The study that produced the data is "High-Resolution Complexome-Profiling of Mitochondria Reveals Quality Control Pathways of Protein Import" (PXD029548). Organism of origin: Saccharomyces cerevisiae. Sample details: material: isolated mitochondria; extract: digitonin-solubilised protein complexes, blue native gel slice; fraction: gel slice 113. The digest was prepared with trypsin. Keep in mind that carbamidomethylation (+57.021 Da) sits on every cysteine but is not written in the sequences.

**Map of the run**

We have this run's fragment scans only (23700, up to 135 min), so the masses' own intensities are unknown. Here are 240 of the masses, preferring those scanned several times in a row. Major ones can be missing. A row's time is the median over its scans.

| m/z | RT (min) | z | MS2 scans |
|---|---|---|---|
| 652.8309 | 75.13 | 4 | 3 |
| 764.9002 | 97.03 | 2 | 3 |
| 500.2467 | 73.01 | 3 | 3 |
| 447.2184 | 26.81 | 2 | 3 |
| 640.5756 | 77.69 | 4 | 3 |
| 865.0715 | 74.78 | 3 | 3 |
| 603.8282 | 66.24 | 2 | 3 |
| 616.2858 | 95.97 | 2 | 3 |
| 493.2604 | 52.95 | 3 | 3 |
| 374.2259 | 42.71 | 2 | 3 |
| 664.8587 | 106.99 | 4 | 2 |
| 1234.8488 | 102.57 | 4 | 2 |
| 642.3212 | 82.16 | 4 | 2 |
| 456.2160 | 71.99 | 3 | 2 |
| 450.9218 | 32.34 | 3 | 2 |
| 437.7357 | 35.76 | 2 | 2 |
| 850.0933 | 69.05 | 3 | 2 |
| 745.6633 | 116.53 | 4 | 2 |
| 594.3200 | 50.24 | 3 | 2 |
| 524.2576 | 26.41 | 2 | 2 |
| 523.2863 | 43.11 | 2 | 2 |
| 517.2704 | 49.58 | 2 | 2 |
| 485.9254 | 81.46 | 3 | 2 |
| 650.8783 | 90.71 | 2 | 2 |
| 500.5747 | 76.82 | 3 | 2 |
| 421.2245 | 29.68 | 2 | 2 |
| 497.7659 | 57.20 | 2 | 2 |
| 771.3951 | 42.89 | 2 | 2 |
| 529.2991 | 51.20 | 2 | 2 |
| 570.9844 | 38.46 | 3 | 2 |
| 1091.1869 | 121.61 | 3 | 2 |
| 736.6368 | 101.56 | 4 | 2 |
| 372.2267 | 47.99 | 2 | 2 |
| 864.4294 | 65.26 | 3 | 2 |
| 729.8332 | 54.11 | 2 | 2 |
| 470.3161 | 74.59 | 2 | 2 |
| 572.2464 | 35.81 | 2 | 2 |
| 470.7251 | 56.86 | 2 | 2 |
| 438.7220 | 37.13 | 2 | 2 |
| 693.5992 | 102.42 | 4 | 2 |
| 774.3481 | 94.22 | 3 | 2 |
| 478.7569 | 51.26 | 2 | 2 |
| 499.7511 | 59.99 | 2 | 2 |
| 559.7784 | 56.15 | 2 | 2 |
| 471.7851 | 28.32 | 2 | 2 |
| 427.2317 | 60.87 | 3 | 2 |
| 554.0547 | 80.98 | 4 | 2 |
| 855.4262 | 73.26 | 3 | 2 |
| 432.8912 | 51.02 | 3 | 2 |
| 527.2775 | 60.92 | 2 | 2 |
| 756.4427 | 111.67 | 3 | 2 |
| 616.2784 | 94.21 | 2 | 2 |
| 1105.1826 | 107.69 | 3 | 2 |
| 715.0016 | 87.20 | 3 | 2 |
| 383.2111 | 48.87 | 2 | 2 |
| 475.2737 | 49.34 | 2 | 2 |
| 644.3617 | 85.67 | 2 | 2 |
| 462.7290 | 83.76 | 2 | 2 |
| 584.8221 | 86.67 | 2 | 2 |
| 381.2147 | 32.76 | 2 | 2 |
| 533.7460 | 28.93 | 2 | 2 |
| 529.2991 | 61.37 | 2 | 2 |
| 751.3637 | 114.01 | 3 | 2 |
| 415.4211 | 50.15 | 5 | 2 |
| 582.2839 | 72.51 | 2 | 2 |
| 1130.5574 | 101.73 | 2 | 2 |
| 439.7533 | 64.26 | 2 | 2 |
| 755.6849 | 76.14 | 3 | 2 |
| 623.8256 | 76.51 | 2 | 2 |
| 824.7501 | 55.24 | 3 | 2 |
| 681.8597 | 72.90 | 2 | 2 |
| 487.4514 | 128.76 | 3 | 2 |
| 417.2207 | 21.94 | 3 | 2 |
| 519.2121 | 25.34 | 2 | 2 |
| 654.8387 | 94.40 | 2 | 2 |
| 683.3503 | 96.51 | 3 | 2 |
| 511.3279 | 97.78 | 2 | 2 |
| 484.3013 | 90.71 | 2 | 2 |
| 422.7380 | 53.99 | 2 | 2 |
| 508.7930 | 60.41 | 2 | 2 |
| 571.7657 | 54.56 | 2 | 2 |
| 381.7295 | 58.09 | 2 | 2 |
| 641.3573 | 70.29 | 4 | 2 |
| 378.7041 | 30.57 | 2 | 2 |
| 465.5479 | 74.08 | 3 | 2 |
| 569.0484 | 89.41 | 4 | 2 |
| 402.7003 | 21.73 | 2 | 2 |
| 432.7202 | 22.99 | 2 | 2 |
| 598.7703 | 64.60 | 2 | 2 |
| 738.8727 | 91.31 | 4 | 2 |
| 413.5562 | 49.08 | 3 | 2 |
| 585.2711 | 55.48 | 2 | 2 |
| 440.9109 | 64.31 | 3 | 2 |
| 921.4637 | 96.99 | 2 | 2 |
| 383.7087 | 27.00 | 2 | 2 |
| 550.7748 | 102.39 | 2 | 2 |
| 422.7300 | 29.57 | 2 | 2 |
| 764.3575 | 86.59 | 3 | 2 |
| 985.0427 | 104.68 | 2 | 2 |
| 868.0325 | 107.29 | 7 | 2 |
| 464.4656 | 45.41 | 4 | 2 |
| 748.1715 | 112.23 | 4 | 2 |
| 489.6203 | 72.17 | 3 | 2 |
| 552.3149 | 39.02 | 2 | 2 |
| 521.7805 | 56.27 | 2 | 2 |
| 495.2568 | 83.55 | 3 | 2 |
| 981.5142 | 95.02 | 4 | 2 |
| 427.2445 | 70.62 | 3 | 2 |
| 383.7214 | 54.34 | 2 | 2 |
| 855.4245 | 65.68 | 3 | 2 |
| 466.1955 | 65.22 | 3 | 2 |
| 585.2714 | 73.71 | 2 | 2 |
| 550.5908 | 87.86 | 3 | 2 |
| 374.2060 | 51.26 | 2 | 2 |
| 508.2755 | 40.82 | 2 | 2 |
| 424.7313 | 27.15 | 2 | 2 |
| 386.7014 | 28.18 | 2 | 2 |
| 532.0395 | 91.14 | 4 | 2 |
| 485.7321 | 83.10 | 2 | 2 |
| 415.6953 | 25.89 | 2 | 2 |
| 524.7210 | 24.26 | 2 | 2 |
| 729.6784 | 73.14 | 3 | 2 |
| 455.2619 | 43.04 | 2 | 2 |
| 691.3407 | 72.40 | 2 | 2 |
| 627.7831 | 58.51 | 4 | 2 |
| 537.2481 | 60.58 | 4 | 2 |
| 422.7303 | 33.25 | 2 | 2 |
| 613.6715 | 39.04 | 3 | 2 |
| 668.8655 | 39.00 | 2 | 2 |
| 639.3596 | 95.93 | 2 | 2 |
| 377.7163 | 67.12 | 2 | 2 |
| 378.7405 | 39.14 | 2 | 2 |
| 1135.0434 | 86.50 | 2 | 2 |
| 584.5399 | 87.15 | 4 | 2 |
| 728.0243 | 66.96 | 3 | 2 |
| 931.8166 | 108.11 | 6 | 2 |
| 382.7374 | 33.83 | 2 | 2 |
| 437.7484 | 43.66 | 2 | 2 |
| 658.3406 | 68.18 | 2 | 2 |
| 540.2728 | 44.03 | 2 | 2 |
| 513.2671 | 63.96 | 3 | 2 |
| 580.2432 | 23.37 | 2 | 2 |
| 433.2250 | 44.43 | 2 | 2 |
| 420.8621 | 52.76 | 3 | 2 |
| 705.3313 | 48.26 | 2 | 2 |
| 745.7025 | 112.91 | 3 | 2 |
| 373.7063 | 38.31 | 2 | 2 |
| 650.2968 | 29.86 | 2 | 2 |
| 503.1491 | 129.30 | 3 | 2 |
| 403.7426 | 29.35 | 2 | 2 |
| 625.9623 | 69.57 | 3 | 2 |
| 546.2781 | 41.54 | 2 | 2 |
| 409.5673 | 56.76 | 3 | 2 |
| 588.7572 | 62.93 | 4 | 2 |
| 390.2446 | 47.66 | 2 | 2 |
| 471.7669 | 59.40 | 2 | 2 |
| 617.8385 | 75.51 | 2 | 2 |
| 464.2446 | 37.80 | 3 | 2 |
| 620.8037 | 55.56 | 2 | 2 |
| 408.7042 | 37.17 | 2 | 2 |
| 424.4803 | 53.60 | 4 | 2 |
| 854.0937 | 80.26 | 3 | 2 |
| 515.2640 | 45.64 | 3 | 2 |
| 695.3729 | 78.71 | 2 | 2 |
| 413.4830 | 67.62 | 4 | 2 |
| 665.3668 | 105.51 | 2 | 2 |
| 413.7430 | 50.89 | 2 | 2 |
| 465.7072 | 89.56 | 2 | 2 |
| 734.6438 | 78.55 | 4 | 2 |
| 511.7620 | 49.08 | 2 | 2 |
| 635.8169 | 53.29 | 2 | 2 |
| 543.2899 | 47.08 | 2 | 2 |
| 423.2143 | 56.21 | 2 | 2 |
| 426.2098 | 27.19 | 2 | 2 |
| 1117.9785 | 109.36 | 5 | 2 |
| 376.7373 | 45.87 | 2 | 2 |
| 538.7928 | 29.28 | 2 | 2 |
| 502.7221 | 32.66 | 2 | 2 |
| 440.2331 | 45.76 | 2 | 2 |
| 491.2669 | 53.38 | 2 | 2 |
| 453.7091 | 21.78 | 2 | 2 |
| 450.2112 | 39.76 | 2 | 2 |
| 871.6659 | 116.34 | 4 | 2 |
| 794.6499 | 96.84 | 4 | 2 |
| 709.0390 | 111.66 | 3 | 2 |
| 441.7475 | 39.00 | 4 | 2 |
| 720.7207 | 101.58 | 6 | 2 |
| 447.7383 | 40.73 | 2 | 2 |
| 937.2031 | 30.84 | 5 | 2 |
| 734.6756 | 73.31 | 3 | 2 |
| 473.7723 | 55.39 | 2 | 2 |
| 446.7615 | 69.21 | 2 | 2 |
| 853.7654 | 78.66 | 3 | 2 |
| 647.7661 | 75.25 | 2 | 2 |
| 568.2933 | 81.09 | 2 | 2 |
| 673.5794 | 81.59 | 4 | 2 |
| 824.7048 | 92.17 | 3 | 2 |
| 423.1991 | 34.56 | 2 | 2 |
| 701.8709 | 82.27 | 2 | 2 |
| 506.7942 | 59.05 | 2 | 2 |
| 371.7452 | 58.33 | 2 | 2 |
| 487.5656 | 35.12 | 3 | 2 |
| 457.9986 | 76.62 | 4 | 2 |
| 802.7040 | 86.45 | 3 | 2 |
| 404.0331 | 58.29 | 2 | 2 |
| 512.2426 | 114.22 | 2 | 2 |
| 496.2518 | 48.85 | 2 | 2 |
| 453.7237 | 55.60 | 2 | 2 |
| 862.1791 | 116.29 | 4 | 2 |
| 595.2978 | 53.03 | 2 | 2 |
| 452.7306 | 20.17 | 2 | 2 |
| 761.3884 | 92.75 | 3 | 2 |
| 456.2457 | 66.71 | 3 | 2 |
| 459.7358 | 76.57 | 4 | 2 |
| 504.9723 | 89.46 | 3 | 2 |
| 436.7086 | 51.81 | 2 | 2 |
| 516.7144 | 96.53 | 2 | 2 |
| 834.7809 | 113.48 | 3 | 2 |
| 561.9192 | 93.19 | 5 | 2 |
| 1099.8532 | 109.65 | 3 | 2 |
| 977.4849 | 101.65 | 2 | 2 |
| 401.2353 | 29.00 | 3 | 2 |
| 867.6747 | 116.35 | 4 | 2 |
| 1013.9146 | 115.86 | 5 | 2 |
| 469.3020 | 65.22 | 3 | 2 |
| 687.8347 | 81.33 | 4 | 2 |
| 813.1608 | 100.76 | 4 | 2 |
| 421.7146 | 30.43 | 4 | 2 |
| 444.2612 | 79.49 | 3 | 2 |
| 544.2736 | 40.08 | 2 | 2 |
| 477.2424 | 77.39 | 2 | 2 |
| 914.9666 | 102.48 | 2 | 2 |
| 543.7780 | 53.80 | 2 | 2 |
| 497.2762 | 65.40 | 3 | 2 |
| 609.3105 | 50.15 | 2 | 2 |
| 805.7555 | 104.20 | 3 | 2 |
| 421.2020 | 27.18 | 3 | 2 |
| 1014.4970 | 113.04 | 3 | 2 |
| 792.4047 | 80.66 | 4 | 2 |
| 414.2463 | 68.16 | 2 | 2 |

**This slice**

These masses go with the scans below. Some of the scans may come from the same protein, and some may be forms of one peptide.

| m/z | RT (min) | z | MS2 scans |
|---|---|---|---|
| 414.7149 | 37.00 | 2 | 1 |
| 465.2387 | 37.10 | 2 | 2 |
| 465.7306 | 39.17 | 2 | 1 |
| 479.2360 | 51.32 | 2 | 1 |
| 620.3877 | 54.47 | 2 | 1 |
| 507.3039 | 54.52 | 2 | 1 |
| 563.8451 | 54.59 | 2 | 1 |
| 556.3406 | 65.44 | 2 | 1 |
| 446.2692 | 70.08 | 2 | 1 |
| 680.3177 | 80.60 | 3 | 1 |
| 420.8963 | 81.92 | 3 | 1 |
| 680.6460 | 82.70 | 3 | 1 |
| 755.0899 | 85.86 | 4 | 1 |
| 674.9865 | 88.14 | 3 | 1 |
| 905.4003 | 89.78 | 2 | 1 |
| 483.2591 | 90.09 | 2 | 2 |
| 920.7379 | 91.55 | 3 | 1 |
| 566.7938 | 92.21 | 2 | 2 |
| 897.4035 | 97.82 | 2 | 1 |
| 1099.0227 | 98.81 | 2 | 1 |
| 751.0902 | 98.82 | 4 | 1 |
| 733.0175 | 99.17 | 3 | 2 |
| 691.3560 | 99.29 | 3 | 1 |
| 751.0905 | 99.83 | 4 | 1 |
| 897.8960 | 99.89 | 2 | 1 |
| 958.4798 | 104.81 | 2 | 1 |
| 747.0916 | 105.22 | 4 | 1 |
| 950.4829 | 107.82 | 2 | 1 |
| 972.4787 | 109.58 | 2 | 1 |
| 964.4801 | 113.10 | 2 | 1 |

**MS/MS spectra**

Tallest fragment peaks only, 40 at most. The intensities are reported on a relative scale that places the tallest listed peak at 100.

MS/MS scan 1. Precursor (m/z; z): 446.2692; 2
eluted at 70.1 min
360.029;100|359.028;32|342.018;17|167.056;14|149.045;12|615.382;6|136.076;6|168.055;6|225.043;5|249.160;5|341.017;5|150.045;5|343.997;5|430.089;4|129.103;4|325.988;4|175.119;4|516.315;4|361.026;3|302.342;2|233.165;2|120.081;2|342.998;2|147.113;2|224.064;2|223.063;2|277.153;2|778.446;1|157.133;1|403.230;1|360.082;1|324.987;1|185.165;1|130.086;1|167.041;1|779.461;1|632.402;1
Shortlist:
1. LYVIIDR (0.90)
From: Delta(24(24(1)))-sterol reductase ERG4 (ERG4, P25340)
Fragment annotation: 615.382 (y5); 136.076 (imm Y); 249.160 (a2); 175.119 (y1); 516.315 (y4); 277.153 (b2); 778.446 (y6); 403.230 (y3)

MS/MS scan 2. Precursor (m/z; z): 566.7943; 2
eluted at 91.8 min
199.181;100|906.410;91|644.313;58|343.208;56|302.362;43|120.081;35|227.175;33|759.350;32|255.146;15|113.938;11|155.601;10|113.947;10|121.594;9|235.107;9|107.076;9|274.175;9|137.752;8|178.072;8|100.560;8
Shortlist:
1. IIFDWDAPR (0.99)
From: Mitochondrial 2-methylisocitrate lyase ICL2 (ICL2, Q12031)
Fragment annotation: 199.181 (a2); 906.410 (y7); 644.313 (y5); 343.208 (y3); 120.081 (imm F); 227.175 (b2); 759.350 (y6); 255.146 (y2-NH3)

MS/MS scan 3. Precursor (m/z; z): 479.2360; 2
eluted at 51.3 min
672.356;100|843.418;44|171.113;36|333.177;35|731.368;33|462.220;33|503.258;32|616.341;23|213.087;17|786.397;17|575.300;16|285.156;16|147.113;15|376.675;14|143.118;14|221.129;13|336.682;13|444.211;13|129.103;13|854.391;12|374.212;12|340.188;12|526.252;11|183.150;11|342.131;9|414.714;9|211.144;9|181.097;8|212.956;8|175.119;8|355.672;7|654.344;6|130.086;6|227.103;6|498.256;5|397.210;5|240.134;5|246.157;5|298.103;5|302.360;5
Shortlist:
1. [Formyl]-TPDLEQAR (0.75)
2. T[Formyl]PDLEQAR (0.15)
Positional isomers that this scan does not fully resolve.
From: Mitochondrial 2-methylisocitrate lyase ICL2 (ICL2, Q12031)
Fragment annotation (first sequence): 731.368 (y6); 503.258 (y4); 616.341 (y5); 374.212 (y3); 342.131 (b3); 414.714 (y7(2+)); 175.119 (y1); 227.103 (b2); 246.157 (y2)

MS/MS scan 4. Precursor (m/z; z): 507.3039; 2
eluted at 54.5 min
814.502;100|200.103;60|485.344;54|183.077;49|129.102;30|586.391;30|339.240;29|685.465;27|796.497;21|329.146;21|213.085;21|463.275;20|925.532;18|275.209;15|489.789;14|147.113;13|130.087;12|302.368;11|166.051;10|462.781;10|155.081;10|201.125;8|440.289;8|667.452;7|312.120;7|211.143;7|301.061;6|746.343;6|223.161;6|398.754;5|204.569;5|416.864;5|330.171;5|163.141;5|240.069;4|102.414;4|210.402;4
Shortlist:
1. AQEVTPLKK (0.99)
From: Mitochondrial 2-methylisocitrate lyase ICL2 (ICL2, Q12031)
Fragment annotation: 814.502 (y7); 200.103 (b2); 485.344 (y4); 183.077 (b2-NH3); 129.102 (y1-H2O); 586.391 (y5); 339.240 (internal PLK); 685.465 (y6); 796.497 (y7-H2O); 329.146 (b3); 463.275 (y8-NH3(2+)); 925.532 (y8-NH3); 275.209 (y2); 147.113 (y1); 130.087 (y1-NH3); 462.781 (y8-H2O(2+)); 201.125 (internal VT); 440.289 (internal TPLK); 667.452 (y6-H2O); 312.120 (b3-NH3); 211.143 (internal PL); 398.754 (y7-H2O(2+))

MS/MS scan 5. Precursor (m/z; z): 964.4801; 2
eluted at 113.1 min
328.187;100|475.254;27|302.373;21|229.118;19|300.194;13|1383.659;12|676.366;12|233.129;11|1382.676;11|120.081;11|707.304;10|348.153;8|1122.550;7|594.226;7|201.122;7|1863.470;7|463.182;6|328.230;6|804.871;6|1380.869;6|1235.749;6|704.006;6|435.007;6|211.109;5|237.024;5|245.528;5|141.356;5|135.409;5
Shortlist:
1. [Formyl]-SLVFAPYSDMIWLETK (0.40)
From: Mitochondrial 2-methylisocitrate lyase ICL2 (ICL2, Q12031), if the peptide is right
Fragment annotation: 328.187 (b3); 475.254 (b4); 229.118 (b2); 300.194 (a3); 676.366 (y5); 1382.676 (y11); 120.081 (imm F); 707.304 (internal PYSDMI); 348.153 (internal PYS); 1122.550 (y9); 594.226 (internal PYSDM); 201.122 (a2); 463.182 (internal PYSD); 211.109 (b2-H2O)

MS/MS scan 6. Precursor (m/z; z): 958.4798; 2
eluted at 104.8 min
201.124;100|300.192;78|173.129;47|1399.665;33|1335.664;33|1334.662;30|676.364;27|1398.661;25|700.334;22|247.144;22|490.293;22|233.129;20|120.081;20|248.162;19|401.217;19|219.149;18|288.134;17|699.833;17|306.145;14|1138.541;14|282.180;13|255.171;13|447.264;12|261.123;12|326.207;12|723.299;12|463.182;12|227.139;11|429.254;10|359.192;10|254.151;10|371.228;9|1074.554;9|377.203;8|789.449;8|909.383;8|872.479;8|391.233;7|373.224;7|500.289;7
Shortlist:
1. SLVFAPYSDM[Oxidation]IWLETK (0.99)
From: Mitochondrial 2-methylisocitrate lyase ICL2 (ICL2, Q12031)
Fragment annotation: 201.124 (b2); 300.192 (b3); 173.129 (a2); 1399.665 (y11 iso1); 1335.664 (y11-CH4SO iso1); 1334.662 (y11-CH4SO); 676.364 (y5); 1398.661 (y11); 700.334 (y11(2+) iso1); 247.144 (internal VF); 490.293 (y4); 233.129 (internal PY-CO); 120.081 (imm F); 248.162 (y2); 219.149 (internal VF-CO); 699.833 (y11(2+)); 1138.541 (y9); 282.180 (b3-H2O); 447.264 (b4); 261.123 (internal PY); 723.299 (internal PYSDM[Oxidation]I); 463.182 (internal PYSD); 429.254 (b4-H2O); 359.192 (y3-H2O); 377.203 (y3); 789.449 (y6); 500.289 (b5-H2O)

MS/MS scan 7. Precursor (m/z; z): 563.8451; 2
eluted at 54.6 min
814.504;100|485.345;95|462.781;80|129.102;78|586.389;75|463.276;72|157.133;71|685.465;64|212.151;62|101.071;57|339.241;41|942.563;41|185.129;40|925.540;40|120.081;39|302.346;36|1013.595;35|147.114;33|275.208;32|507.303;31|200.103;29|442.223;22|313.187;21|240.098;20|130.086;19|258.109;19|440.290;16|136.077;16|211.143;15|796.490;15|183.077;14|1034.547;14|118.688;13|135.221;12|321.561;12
Relative to scan 4, the neutral mass is about 113.08 Da heavier. The peaks in common include scan 4's y1, y2, y4, y5, y6 and y7. Shifted by that mass: scan 4's b2 to 313.187 (b3 here), b3 to 442.223 (b4 here).
Shortlist:
1. LAQEVTPLKK (0.99)
From: Mitochondrial 2-methylisocitrate lyase ICL2 (ICL2, Q12031)
Fragment annotation: 814.504 (y7); 485.345 (y4); 462.781 (y8-H2O(2+)); 129.102 (y1-H2O); 586.389 (y5); 463.276 (y8-NH3(2+)); 157.133 (a2); 685.465 (y6); 101.071 (imm Q); 339.241 (internal PLK); 942.563 (y8); 185.129 (b2); 925.540 (y8-NH3); 1013.595 (y9); 147.114 (y1); 275.208 (y2); 507.303 (y9(2+)); 200.103 (internal AQ); 442.223 (b4); 313.187 (b3); 240.098 (internal QE-H2O); 130.086 (y1-NH3); 258.109 (internal QE); 440.290 (internal TPLK); 211.143 (internal PL); 796.490 (y7-H2O)

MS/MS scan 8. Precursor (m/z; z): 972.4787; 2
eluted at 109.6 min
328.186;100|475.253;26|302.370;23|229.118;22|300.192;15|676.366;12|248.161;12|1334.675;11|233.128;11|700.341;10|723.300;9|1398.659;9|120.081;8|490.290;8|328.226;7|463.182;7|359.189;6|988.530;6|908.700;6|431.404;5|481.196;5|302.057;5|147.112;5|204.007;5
Against scan 6, this peptide measures about 28.00 Da heavier. The peaks in common include scan 6's y2, y4, y5 and y11. Shifted by that mass: that scan's b2 to 229.118, b3 to 328.186, b4 to 475.253.
Shortlist:
1. [Formyl]-SLVFAPYSDM[Oxidation]IWLETK (0.85)
From: Mitochondrial 2-methylisocitrate lyase ICL2 (ICL2, Q12031)
Fragment annotation: 328.186 (b3); 475.253 (b4); 229.118 (b2); 300.192 (a3); 676.366 (y5); 248.161 (y2); 723.300 (internal PYSDM[Oxidation]I); 1398.659 (y11); 120.081 (imm F); 490.290 (y4); 463.182 (internal PYSD); 359.189 (y3-H2O); 147.112 (y1)

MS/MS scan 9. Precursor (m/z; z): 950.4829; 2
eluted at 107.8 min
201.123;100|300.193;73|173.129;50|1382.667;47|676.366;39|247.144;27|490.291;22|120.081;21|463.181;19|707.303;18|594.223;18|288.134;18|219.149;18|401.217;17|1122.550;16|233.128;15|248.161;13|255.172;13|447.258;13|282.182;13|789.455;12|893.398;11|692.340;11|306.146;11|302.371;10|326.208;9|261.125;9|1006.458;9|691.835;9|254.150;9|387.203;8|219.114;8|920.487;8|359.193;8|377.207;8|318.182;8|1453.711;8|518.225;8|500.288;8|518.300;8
Relative to scan 6, the neutral mass is about 15.99 Da lighter. The peaks in common include scan 6's b2, b3, b4, y2, y3, y4, y5 and y6. Moved by the same mass, divided by the ion's charge: scan 6's y9 to 1122.550, y11 to 1382.667, y11(2+) to 691.835.
Shortlist:
1. SLVFAPYSDMIWLETK (0.99)
From: Mitochondrial 2-methylisocitrate lyase ICL2 (ICL2, Q12031)
Fragment annotation: 201.123 (b2); 300.193 (b3); 173.129 (a2); 1382.667 (y11); 676.366 (y5); 247.144 (internal VF); 490.291 (y4); 120.081 (imm F); 463.181 (internal PYSD); 707.303 (internal PYSDMI); 594.223 (internal PYSDM); 219.149 (internal VF-CO); 1122.550 (y9); 233.128 (internal PY-CO); 248.161 (y2); 447.258 (b4); 282.182 (b3-H2O); 789.455 (y6); 692.340 (y11(2+) iso1); 261.125 (internal PY); 691.835 (y11(2+)); 219.114 (internal FA); 920.487 (y7); 359.193 (y3-H2O); 377.207 (y3); 318.182 (internal VFA); 1453.711 (y12); 500.288 (b5-H2O); 518.300 (b5)

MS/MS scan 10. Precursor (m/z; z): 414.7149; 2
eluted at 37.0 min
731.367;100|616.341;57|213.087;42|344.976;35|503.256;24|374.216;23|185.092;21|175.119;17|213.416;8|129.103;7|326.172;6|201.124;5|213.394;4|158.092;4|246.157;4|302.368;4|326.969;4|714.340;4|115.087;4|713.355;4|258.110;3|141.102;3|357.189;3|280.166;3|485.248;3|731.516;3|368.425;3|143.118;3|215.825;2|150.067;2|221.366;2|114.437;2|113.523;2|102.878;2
Shortlist:
1. PDLEQAR (0.99)
From: Mitochondrial 2-methylisocitrate lyase ICL2 (ICL2, Q12031)
Fragment annotation: 731.367 (y6); 616.341 (y5); 213.087 (b2); 503.256 (y4); 374.216 (y3); 185.092 (a2); 175.119 (y1); 326.172 (b3); 158.092 (y1-NH3); 246.157 (y2); 714.340 (y6-NH3); 713.355 (y6-H2O); 258.110 (internal EQ); 357.189 (y3-NH3); 485.248 (y4-H2O)

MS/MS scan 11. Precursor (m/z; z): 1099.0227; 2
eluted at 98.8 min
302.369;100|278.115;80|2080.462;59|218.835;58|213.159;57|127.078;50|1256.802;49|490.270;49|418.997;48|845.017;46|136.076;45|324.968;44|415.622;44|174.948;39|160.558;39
Shortlist:
1. LVYNLSPSFNWSAHGFDDK (0.60)
From: Mitochondrial 2-methylisocitrate lyase ICL2 (ICL2, Q12031), if the peptide is right
Fragment annotation: 213.159 (b2); 490.270 (b4); 136.076 (imm Y)

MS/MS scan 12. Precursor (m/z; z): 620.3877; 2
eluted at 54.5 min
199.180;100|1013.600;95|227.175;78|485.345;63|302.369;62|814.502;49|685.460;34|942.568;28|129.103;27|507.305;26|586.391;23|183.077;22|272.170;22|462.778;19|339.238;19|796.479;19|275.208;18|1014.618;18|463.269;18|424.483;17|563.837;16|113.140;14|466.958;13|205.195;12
Against scan 7, the neutral mass is about 113.09 Da heavier. Shared peaks include scan 7's y2, y4, y5, y6, y7, y8, y9 and y9(2+).
Shortlist:
1. LLAQEVTPLKK (0.99)
From: Mitochondrial 2-methylisocitrate lyase ICL2 (ICL2, Q12031)
Fragment annotation: 199.180 (a2); 1013.600 (y9); 227.175 (b2); 485.345 (y4); 814.502 (y7); 685.460 (y6); 942.568 (y8); 129.103 (y1-H2O); 507.305 (y9(2+)); 586.391 (y5); 462.778 (y8-H2O(2+)); 339.238 (internal PLK); 275.208 (y2); 463.269 (y8-NH3(2+))

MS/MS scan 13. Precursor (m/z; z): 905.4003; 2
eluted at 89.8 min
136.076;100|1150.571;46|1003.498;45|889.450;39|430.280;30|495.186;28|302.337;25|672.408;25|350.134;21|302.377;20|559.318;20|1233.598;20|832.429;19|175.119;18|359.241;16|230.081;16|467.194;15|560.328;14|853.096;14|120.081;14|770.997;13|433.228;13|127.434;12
Shortlist:
1. EGYYM[Oxidation]FNGCIEAAIR (0.99)
From: Mitochondrial 2-methylisocitrate lyase ICL2 (ICL2, Q12031)
Fragment annotation: 136.076 (imm Y); 1150.571 (y10); 1003.498 (y9); 889.450 (y8); 430.280 (y4); 495.186 (b4-H2O); 672.408 (y6); 350.134 (b3); 559.318 (y5); 1233.598 (y11-CH4SO); 832.429 (y7); 175.119 (y1); 359.241 (y3); 120.081 (imm F)

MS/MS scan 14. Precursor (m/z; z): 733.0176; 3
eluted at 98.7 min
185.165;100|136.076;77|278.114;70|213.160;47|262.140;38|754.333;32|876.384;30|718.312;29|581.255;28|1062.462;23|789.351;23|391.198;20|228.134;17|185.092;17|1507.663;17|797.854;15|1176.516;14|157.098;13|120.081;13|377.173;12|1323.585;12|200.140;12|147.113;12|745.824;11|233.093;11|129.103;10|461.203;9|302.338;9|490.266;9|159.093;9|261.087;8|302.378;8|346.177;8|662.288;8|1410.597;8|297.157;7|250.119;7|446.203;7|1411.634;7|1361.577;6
Shortlist:
1. LVYNLSPSFNWSAHGFDDK (0.99)
From: Mitochondrial 2-methylisocitrate lyase ICL2 (ICL2, Q12031)
Fragment annotation: 185.165 (a2); 136.076 (imm Y); 278.114 (internal YN); 213.160 (b2); 262.140 (y2); 754.333 (y13(2+)); 876.384 (y8); 718.312 (y6); 581.255 (y5); 1062.462 (y9); 789.351 (y7); 391.198 (internal YNL); 228.134 (internal NL); 185.092 (internal SP); 1507.663 (y13); 797.854 (y14(2+)); 1176.516 (y10); 157.098 (internal SP-CO); 120.081 (imm F); 377.173 (y3); 1323.585 (y11); 200.140 (internal NL-CO); 147.113 (y1); 745.824 (y13-NH3(2+)); 129.103 (y1-H2O); 490.266 (b4); 159.093 (imm W); 662.288 (y11(2+)); 1410.597 (y12); 250.119 (internal YN-CO); 446.203 (internal PSFN)

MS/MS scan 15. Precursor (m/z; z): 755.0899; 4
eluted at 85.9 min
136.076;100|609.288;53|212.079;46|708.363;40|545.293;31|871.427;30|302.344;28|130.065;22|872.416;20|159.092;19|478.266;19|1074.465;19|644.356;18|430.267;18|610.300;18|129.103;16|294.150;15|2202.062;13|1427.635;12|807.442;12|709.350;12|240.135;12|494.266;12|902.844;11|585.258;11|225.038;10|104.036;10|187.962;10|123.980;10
Shortlist:
1. EKETNCDIM[Oxidation]THQLWSGAEYVDSLM[Oxidation]K (0.60)
From: Mitochondrial 2-methylisocitrate lyase ICL2 (ICL2, Q12031), if the peptide is right
Fragment annotation: 136.076 (imm Y); 609.288 (y5); 708.363 (y6); 545.293 (y5-CH4SO); 871.427 (y7); 159.092 (imm W); 430.267 (y4-CH4SO); 129.103 (y1-H2O); 294.150 (y2); 240.135 (b2-H2O); 494.266 (y4); 585.258 (b5-NH3)

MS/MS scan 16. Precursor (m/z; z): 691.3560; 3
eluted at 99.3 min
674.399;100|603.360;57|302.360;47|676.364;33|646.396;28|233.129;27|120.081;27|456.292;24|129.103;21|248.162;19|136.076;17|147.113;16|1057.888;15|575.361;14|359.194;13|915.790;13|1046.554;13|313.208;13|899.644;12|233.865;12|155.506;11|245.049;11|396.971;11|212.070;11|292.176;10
Compared with scan 6, the neutral mass is about 156.10 Da heavier. Recurring here: that scan's y2 and y5. Shifted by that mass: that scan's b3 to 456.292 (b4 here), b4 to 603.360 (b5 here).
Shortlist:
1. RSLVFAPYSDM[Oxidation]IWLETK (0.90)
From: Mitochondrial 2-methylisocitrate lyase ICL2 (ICL2, Q12031)
Fragment annotation: 674.399 (b6); 603.360 (b5); 676.364 (y5); 120.081 (imm F); 456.292 (b4); 129.103 (y1-H2O); 248.162 (y2); 136.076 (imm Y); 147.113 (y1); 359.194 (y3-H2O)

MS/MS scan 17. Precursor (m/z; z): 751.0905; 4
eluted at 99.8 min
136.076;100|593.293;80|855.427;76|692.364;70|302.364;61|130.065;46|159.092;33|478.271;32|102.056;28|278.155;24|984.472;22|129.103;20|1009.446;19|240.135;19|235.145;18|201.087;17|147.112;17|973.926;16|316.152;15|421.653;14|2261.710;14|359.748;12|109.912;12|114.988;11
Shortlist:
1. EKETNCDIM[Oxidation]THQLWSGAEYVDSLMK (0.90)
From: Mitochondrial 2-methylisocitrate lyase ICL2 (ICL2, Q12031)
Fragment annotation: 136.076 (imm Y); 593.293 (y5); 855.427 (y7); 692.364 (y6); 159.092 (imm W); 478.271 (y4); 102.056 (a1); 278.155 (y2); 984.472 (y8); 129.103 (y1-H2O); 1009.446 (b17(2+)); 240.135 (b2-H2O); 201.087 (internal AE); 147.112 (y1); 973.926 (b16(2+)); 316.152 (internal DSL)

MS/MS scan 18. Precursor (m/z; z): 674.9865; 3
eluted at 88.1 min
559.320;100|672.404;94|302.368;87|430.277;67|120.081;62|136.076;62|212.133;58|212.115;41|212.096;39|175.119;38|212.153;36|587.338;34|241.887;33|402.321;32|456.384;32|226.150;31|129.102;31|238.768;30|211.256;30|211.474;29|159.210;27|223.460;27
Compared with scan 13, this peptide measures about 213.15 Da heavier. Recurring here: that scan's y1, y4, y5 and y6.
Shortlist:
1. TKEGYYMFNGCIEAAIR (0.90)
From: Mitochondrial 2-methylisocitrate lyase ICL2 (ICL2, Q12031)
Fragment annotation: 559.320 (y5); 672.404 (y6); 430.277 (y4); 120.081 (imm F); 136.076 (imm Y); 175.119 (y1)

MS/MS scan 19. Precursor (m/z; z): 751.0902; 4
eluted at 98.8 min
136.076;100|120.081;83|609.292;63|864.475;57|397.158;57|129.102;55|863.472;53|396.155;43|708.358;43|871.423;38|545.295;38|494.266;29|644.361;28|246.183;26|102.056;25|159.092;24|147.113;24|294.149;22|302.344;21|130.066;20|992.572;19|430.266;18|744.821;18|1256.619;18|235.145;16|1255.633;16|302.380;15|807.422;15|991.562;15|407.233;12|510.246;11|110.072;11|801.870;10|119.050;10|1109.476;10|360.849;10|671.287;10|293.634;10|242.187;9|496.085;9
Shortlist:
1. EKETNCDIMTHQLWSGAEYVDSLM[Oxidation]K (0.90)
From: Mitochondrial 2-methylisocitrate lyase ICL2 (ICL2, Q12031)
Fragment annotation: 136.076 (imm Y); 609.292 (y5); 129.102 (y1-H2O); 708.358 (y6); 871.423 (y7); 545.295 (y5-CH4SO); 494.266 (y4); 644.361 (y6-CH4SO); 102.056 (a1); 159.092 (imm W); 147.113 (y1); 294.149 (y2); 430.266 (y4-CH4SO); 807.422 (y7-CH4SO); 407.233 (y3); 110.072 (imm H); 671.287 (b11-H2O(2+))

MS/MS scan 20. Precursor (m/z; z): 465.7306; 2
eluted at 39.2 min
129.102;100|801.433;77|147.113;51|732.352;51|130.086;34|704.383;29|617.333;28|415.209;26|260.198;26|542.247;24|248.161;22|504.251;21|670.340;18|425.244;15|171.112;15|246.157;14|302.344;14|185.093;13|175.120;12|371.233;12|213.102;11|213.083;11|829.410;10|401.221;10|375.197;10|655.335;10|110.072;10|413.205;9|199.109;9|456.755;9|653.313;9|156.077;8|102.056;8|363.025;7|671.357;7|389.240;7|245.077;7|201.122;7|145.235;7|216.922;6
Shortlist:
1. TPDLEQ[Deamidated]AR (0.99)
From: Mitochondrial 2-methylisocitrate lyase ICL2 (ICL2, Q12031)
Fragment annotation: 732.352 (y6); 617.333 (y5); 415.209 (y7(2+)); 504.251 (y4); 171.112 (a2); 246.157 (y2); 175.120 (y1); 829.410 (y7); 375.197 (y3); 199.109 (b2); 102.056 (imm E)

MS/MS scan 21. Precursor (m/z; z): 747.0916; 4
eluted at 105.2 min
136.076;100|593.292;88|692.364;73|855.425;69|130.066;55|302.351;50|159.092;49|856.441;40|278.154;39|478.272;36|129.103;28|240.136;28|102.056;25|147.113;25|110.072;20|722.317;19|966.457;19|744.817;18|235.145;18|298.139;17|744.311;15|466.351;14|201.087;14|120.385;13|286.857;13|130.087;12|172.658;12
Relative to scan 19, this peptide measures about 15.99 Da lighter. Recurring here: scan 19's y1. Shifted by that mass: scan 19's y2 to 278.154, y4 to 478.272, y5 to 593.292, y6 to 692.364, y7 to 855.425.
Shortlist:
1. EKETNCDIMTHQLWSGAEYVDSLMK (0.90)
From: Mitochondrial 2-methylisocitrate lyase ICL2 (ICL2, Q12031)
Fragment annotation: 136.076 (imm Y); 593.292 (y5); 692.364 (y6); 855.425 (y7); 159.092 (imm W); 278.154 (y2); 478.272 (y4); 129.103 (y1-H2O); 240.136 (b2-H2O); 102.056 (a1); 147.113 (y1); 110.072 (imm H); 966.457 (y8-H2O); 744.817 (b12(2+) iso1); 744.311 (b12(2+)); 201.087 (internal AE); 130.087 (y1-NH3)

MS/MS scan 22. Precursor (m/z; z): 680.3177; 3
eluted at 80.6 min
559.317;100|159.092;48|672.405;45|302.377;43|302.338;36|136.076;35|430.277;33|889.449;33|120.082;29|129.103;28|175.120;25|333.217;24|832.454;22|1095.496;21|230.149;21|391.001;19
Against scan 18, the neutral mass is about 15.99 Da heavier. Shared peaks include that scan's y1, y4, y5 and y6.
Shortlist:
1. TKEGYYM[Oxidation]FNGCIEAAIR (0.90)
From: Mitochondrial 2-methylisocitrate lyase ICL2 (ICL2, Q12031)
Fragment annotation: 559.317 (y5); 672.405 (y6); 136.076 (imm Y); 430.277 (y4); 889.449 (y8); 120.082 (imm F); 175.120 (y1); 230.149 (b2)

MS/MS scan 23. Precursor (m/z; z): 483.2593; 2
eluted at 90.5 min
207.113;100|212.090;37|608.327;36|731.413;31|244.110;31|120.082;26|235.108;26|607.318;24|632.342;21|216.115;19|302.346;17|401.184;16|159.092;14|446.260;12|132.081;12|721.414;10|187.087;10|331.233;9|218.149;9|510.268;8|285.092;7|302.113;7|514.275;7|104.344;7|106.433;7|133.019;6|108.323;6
Shortlist:
1. SFVWDLAK (0.99)
From: Mitochondrial 2-methylisocitrate lyase ICL2 (ICL2, Q12031)
Fragment annotation: 207.113 (a2); 731.413 (y6); 120.082 (imm F); 235.108 (b2); 632.342 (y5); 401.184 (internal VWD); 159.092 (imm W); 446.260 (y4); 331.233 (y3); 218.149 (y2); 302.113 (internal WD)

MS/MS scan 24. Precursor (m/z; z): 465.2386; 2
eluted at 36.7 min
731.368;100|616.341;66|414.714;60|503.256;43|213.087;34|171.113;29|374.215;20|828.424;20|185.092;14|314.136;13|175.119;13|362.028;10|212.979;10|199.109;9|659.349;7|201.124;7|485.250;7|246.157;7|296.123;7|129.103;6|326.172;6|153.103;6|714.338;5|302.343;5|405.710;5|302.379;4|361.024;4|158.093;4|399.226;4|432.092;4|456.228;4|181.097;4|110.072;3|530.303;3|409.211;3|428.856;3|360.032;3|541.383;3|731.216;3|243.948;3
Relative to scan 20, the neutral mass is about 0.98 Da lighter. Shared peaks include scan 20's b2, y1 and y2. Moved by the same mass: that scan's y3 to 374.215, y4 to 503.256, y5 to 616.341, y6 to 731.368, y7 to 828.424.
Shortlist:
1. TPDLEQAR (0.99)
From: Mitochondrial 2-methylisocitrate lyase ICL2 (ICL2, Q12031)
Fragment annotation: 731.368 (y6); 616.341 (y5); 414.714 (y7(2+)); 503.256 (y4); 213.087 (internal PD); 171.113 (a2); 374.215 (y3); 828.424 (y7); 185.092 (internal PD-CO); 314.136 (b3); 175.119 (y1); 199.109 (b2); 485.250 (y4-H2O); 246.157 (y2); 296.123 (b3-H2O); 326.172 (internal PDL); 714.338 (y6-NH3); 405.710 (y7-H2O(2+)); 158.093 (y1-NH3); 456.228 (precursor-H2O(2+)); 181.097 (b2-H2O); 409.211 (b4-H2O)

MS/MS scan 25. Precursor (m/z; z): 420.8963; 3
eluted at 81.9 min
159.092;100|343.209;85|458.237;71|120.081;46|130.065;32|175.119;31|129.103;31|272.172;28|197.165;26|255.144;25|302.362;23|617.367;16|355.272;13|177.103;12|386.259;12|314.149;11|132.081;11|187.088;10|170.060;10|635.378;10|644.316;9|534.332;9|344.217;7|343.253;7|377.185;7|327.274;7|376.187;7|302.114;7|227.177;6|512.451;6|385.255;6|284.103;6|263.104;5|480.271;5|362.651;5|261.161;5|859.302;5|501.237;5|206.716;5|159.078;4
Relative to scan 2, this peptide measures about 128.09 Da heavier. Shared peaks include scan 2's y3 and y5. Shifted by that mass: that scan's b2 to 355.272 (b3 here).
Shortlist:
1. KIIFDWDAPR (0.99)
From: Mitochondrial 2-methylisocitrate lyase ICL2 (ICL2, Q12031)
Fragment annotation: 159.092 (imm W); 343.209 (y3); 458.237 (y4); 120.081 (imm F); 175.119 (y1); 272.172 (y2); 255.144 (y2-NH3); 617.367 (b5); 355.272 (b3); 314.149 (y5-NH3(2+)); 644.316 (y5); 327.274 (a3); 376.187 (internal IFD); 302.114 (internal DW); 227.177 (internal II); 263.104 (internal FD); 261.161 (internal IF)

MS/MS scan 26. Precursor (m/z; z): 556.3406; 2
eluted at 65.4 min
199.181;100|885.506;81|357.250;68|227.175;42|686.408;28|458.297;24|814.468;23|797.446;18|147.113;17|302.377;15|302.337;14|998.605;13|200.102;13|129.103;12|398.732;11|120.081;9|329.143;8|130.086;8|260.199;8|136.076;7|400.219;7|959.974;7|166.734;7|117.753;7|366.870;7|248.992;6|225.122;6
Relative to scan 12, the neutral mass is about 128.09 Da lighter. Shared peaks include that scan's b2. Shifted by that mass: scan 12's y2 to 147.113 (y1 here), y4 to 357.250 (y3 here), y5 to 458.297 (y4 here), y7 to 686.408 (y6 here), y8 to 814.468 (y7 here).
Shortlist:
1. LLAQEVTPLK (0.99)
From: Mitochondrial 2-methylisocitrate lyase ICL2 (ICL2, Q12031)
Fragment annotation: 199.181 (a2); 885.506 (y8); 357.250 (y3); 227.175 (b2); 686.408 (y6); 458.297 (y4); 814.468 (y7); 797.446 (y7-NH3); 147.113 (y1); 200.102 (internal AQ); 129.103 (y1-H2O); 398.732 (y7-H2O(2+)); 329.143 (internal AQE); 130.086 (y1-NH3); 260.199 (y2)

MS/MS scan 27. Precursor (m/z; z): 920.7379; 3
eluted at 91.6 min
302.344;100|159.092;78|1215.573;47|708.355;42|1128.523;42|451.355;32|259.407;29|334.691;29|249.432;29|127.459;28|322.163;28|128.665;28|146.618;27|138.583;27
Shortlist:
1. ETNCDIM[Oxidation]THQLWSGAEYVDSLM[Oxidation]K (0.60)
From: Mitochondrial 2-methylisocitrate lyase ICL2 (ICL2, Q12031), if the peptide is right
Fragment annotation: 159.092 (imm W); 1215.573 (y11); 708.355 (y6); 1128.523 (y10)

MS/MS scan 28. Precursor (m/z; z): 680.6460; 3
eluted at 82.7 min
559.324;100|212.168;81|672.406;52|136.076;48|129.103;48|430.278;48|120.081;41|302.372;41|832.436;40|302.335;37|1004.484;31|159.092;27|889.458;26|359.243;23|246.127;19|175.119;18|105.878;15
Relative to scan 22, the neutral mass is about 0.98 Da heavier. Shared peaks include scan 22's y1, y4, y5, y6 and y8.
Shortlist:
1. TKEGYYM[Oxidation]FN[Deamidated]GCIEAAIR (0.90)
From: Mitochondrial 2-methylisocitrate lyase ICL2 (ICL2, Q12031)
Fragment annotation: 559.324 (y5); 672.406 (y6); 136.076 (imm Y); 430.278 (y4); 120.081 (imm F); 832.436 (y7); 1004.484 (y9); 889.458 (y8); 359.243 (y3); 175.119 (y1)

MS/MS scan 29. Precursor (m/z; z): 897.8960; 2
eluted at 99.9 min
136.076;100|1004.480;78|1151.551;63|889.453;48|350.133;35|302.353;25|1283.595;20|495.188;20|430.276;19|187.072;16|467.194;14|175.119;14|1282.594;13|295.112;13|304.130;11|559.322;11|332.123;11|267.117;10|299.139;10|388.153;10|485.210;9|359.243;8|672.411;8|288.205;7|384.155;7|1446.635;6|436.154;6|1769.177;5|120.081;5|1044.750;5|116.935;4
Compared with scan 13, the neutral mass is about 15.01 Da lighter. Recurring here: scan 13's b3, y1, y3, y4, y5, y6 and y8.
Shortlist:
1. EGYYMFN[Deamidated]GCIEAAIR (0.99)
From: Mitochondrial 2-methylisocitrate lyase ICL2 (ICL2, Q12031)
Fragment annotation: 136.076 (imm Y); 1004.480 (y9); 1151.551 (y10); 889.453 (y8); 350.133 (b3); 1283.595 (y11 iso1); 495.188 (b4-H2O); 430.276 (y4); 187.072 (b2); 175.119 (y1); 1282.594 (y11); 295.112 (internal YM); 559.322 (y5); 332.123 (b3-H2O); 267.117 (internal YM-CO); 359.243 (y3); 672.411 (y6); 288.205 (y2); 384.155 (internal GYY); 120.081 (imm F)

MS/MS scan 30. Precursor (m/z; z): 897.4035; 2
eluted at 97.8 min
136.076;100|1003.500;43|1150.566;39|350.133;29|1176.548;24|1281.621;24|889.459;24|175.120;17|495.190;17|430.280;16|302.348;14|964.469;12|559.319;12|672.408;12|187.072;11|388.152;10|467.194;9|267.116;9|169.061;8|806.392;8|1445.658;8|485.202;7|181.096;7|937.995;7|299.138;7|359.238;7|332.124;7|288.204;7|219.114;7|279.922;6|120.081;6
Compared with scan 29, the neutral mass is about 0.98 Da lighter. Recurring here: scan 29's b3, y1, y2, y3, y4, y5, y6 and y8. Shifted by that mass: scan 29's y9 to 1003.500, y10 to 1150.566, y11 to 1281.621.
Shortlist:
1. EGYYMFNGCIEAAIR (0.99)
From: Mitochondrial 2-methylisocitrate lyase ICL2 (ICL2, Q12031)
Fragment annotation: 136.076 (imm Y); 1003.500 (y9); 1150.566 (y10); 350.133 (b3); 1281.621 (y11); 889.459 (y8); 175.120 (y1); 495.190 (b4-H2O); 430.280 (y4); 559.319 (y5); 672.408 (y6); 187.072 (b2); 169.061 (b2-H2O); 359.238 (y3); 332.124 (b3-H2O); 288.204 (y2); 120.081 (imm F)

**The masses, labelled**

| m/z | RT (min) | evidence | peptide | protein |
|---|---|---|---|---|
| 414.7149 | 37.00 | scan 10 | PDLEQAR | ICL2 |
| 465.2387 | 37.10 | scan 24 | TPDLEQAR | ICL2 |
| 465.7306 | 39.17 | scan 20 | TPDLEQ[Deamidated]AR | ICL2 |
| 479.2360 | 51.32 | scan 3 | [Formyl]-TPDLEQAR (site uncertain) | ICL2 |
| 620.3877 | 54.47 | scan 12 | LLAQEVTPLKK | ICL2 |
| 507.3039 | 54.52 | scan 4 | AQEVTPLKK | ICL2 |
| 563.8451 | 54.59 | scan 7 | LAQEVTPLKK | ICL2 |
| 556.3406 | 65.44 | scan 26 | LLAQEVTPLK | ICL2 |
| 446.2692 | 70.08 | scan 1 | LYVIIDR | ERG4 |
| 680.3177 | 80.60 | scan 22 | TKEGYYM[Oxidation]FNGCIEAAIR | ICL2 |
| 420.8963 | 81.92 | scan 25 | KIIFDWDAPR | ICL2 |
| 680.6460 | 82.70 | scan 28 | TKEGYYM[Oxidation]FN[Deamidated]GCIEAAIR | ICL2 |
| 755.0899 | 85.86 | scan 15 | EKETNCDIM[Oxidation]THQLWSGAEYVDSLM[Oxidation]K (uncertain) | ICL2, if the peptide is right |
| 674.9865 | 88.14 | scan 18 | TKEGYYMFNGCIEAAIR | ICL2 |
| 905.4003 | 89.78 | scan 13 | EGYYM[Oxidation]FNGCIEAAIR | ICL2 |
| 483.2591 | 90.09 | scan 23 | SFVWDLAK | ICL2 |
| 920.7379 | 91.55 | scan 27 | ETNCDIM[Oxidation]THQLWSGAEYVDSLM[Oxidation]K (uncertain) | ICL2, if the peptide is right |
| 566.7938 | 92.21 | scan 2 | IIFDWDAPR | ICL2 |
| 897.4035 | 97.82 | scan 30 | EGYYMFNGCIEAAIR | ICL2 |
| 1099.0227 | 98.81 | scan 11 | LVYNLSPSFNWSAHGFDDK (uncertain) | ICL2, if the peptide is right |
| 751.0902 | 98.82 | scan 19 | EKETNCDIMTHQLWSGAEYVDSLM[Oxidation]K | ICL2 |
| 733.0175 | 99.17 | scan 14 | LVYNLSPSFNWSAHGFDDK | ICL2 |
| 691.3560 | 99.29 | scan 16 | RSLVFAPYSDM[Oxidation]IWLETK | ICL2 |
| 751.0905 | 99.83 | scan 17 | EKETNCDIM[Oxidation]THQLWSGAEYVDSLMK | ICL2 |
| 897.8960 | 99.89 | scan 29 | EGYYMFN[Deamidated]GCIEAAIR | ICL2 |
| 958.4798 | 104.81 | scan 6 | SLVFAPYSDM[Oxidation]IWLETK | ICL2 |
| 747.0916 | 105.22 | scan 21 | EKETNCDIMTHQLWSGAEYVDSLMK | ICL2 |
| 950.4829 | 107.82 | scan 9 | SLVFAPYSDMIWLETK | ICL2 |
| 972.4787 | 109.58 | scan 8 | [Formyl]-SLVFAPYSDM[Oxidation]IWLETK | ICL2 |
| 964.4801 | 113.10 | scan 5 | [Formyl]-SLVFAPYSDMIWLETK (only a guess) | ICL2, if the peptide is right |

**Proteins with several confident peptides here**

- Scans 2, 3, 4, 6, 7, 8, 9, 10, 12, 13, 14, 16, 17, 18, 19, 20, 21, 22, 23, 24, 25, 26, 28, 29 and 30: 15 peptides of Mitochondrial 2-methylisocitrate lyase ICL2 (ICL2, Q12031). These scans cover residues 380-441, 456-474, 478-485 and 528-552 of its 575 residues. Scans 5, 11, 15 and 27 may belong here too.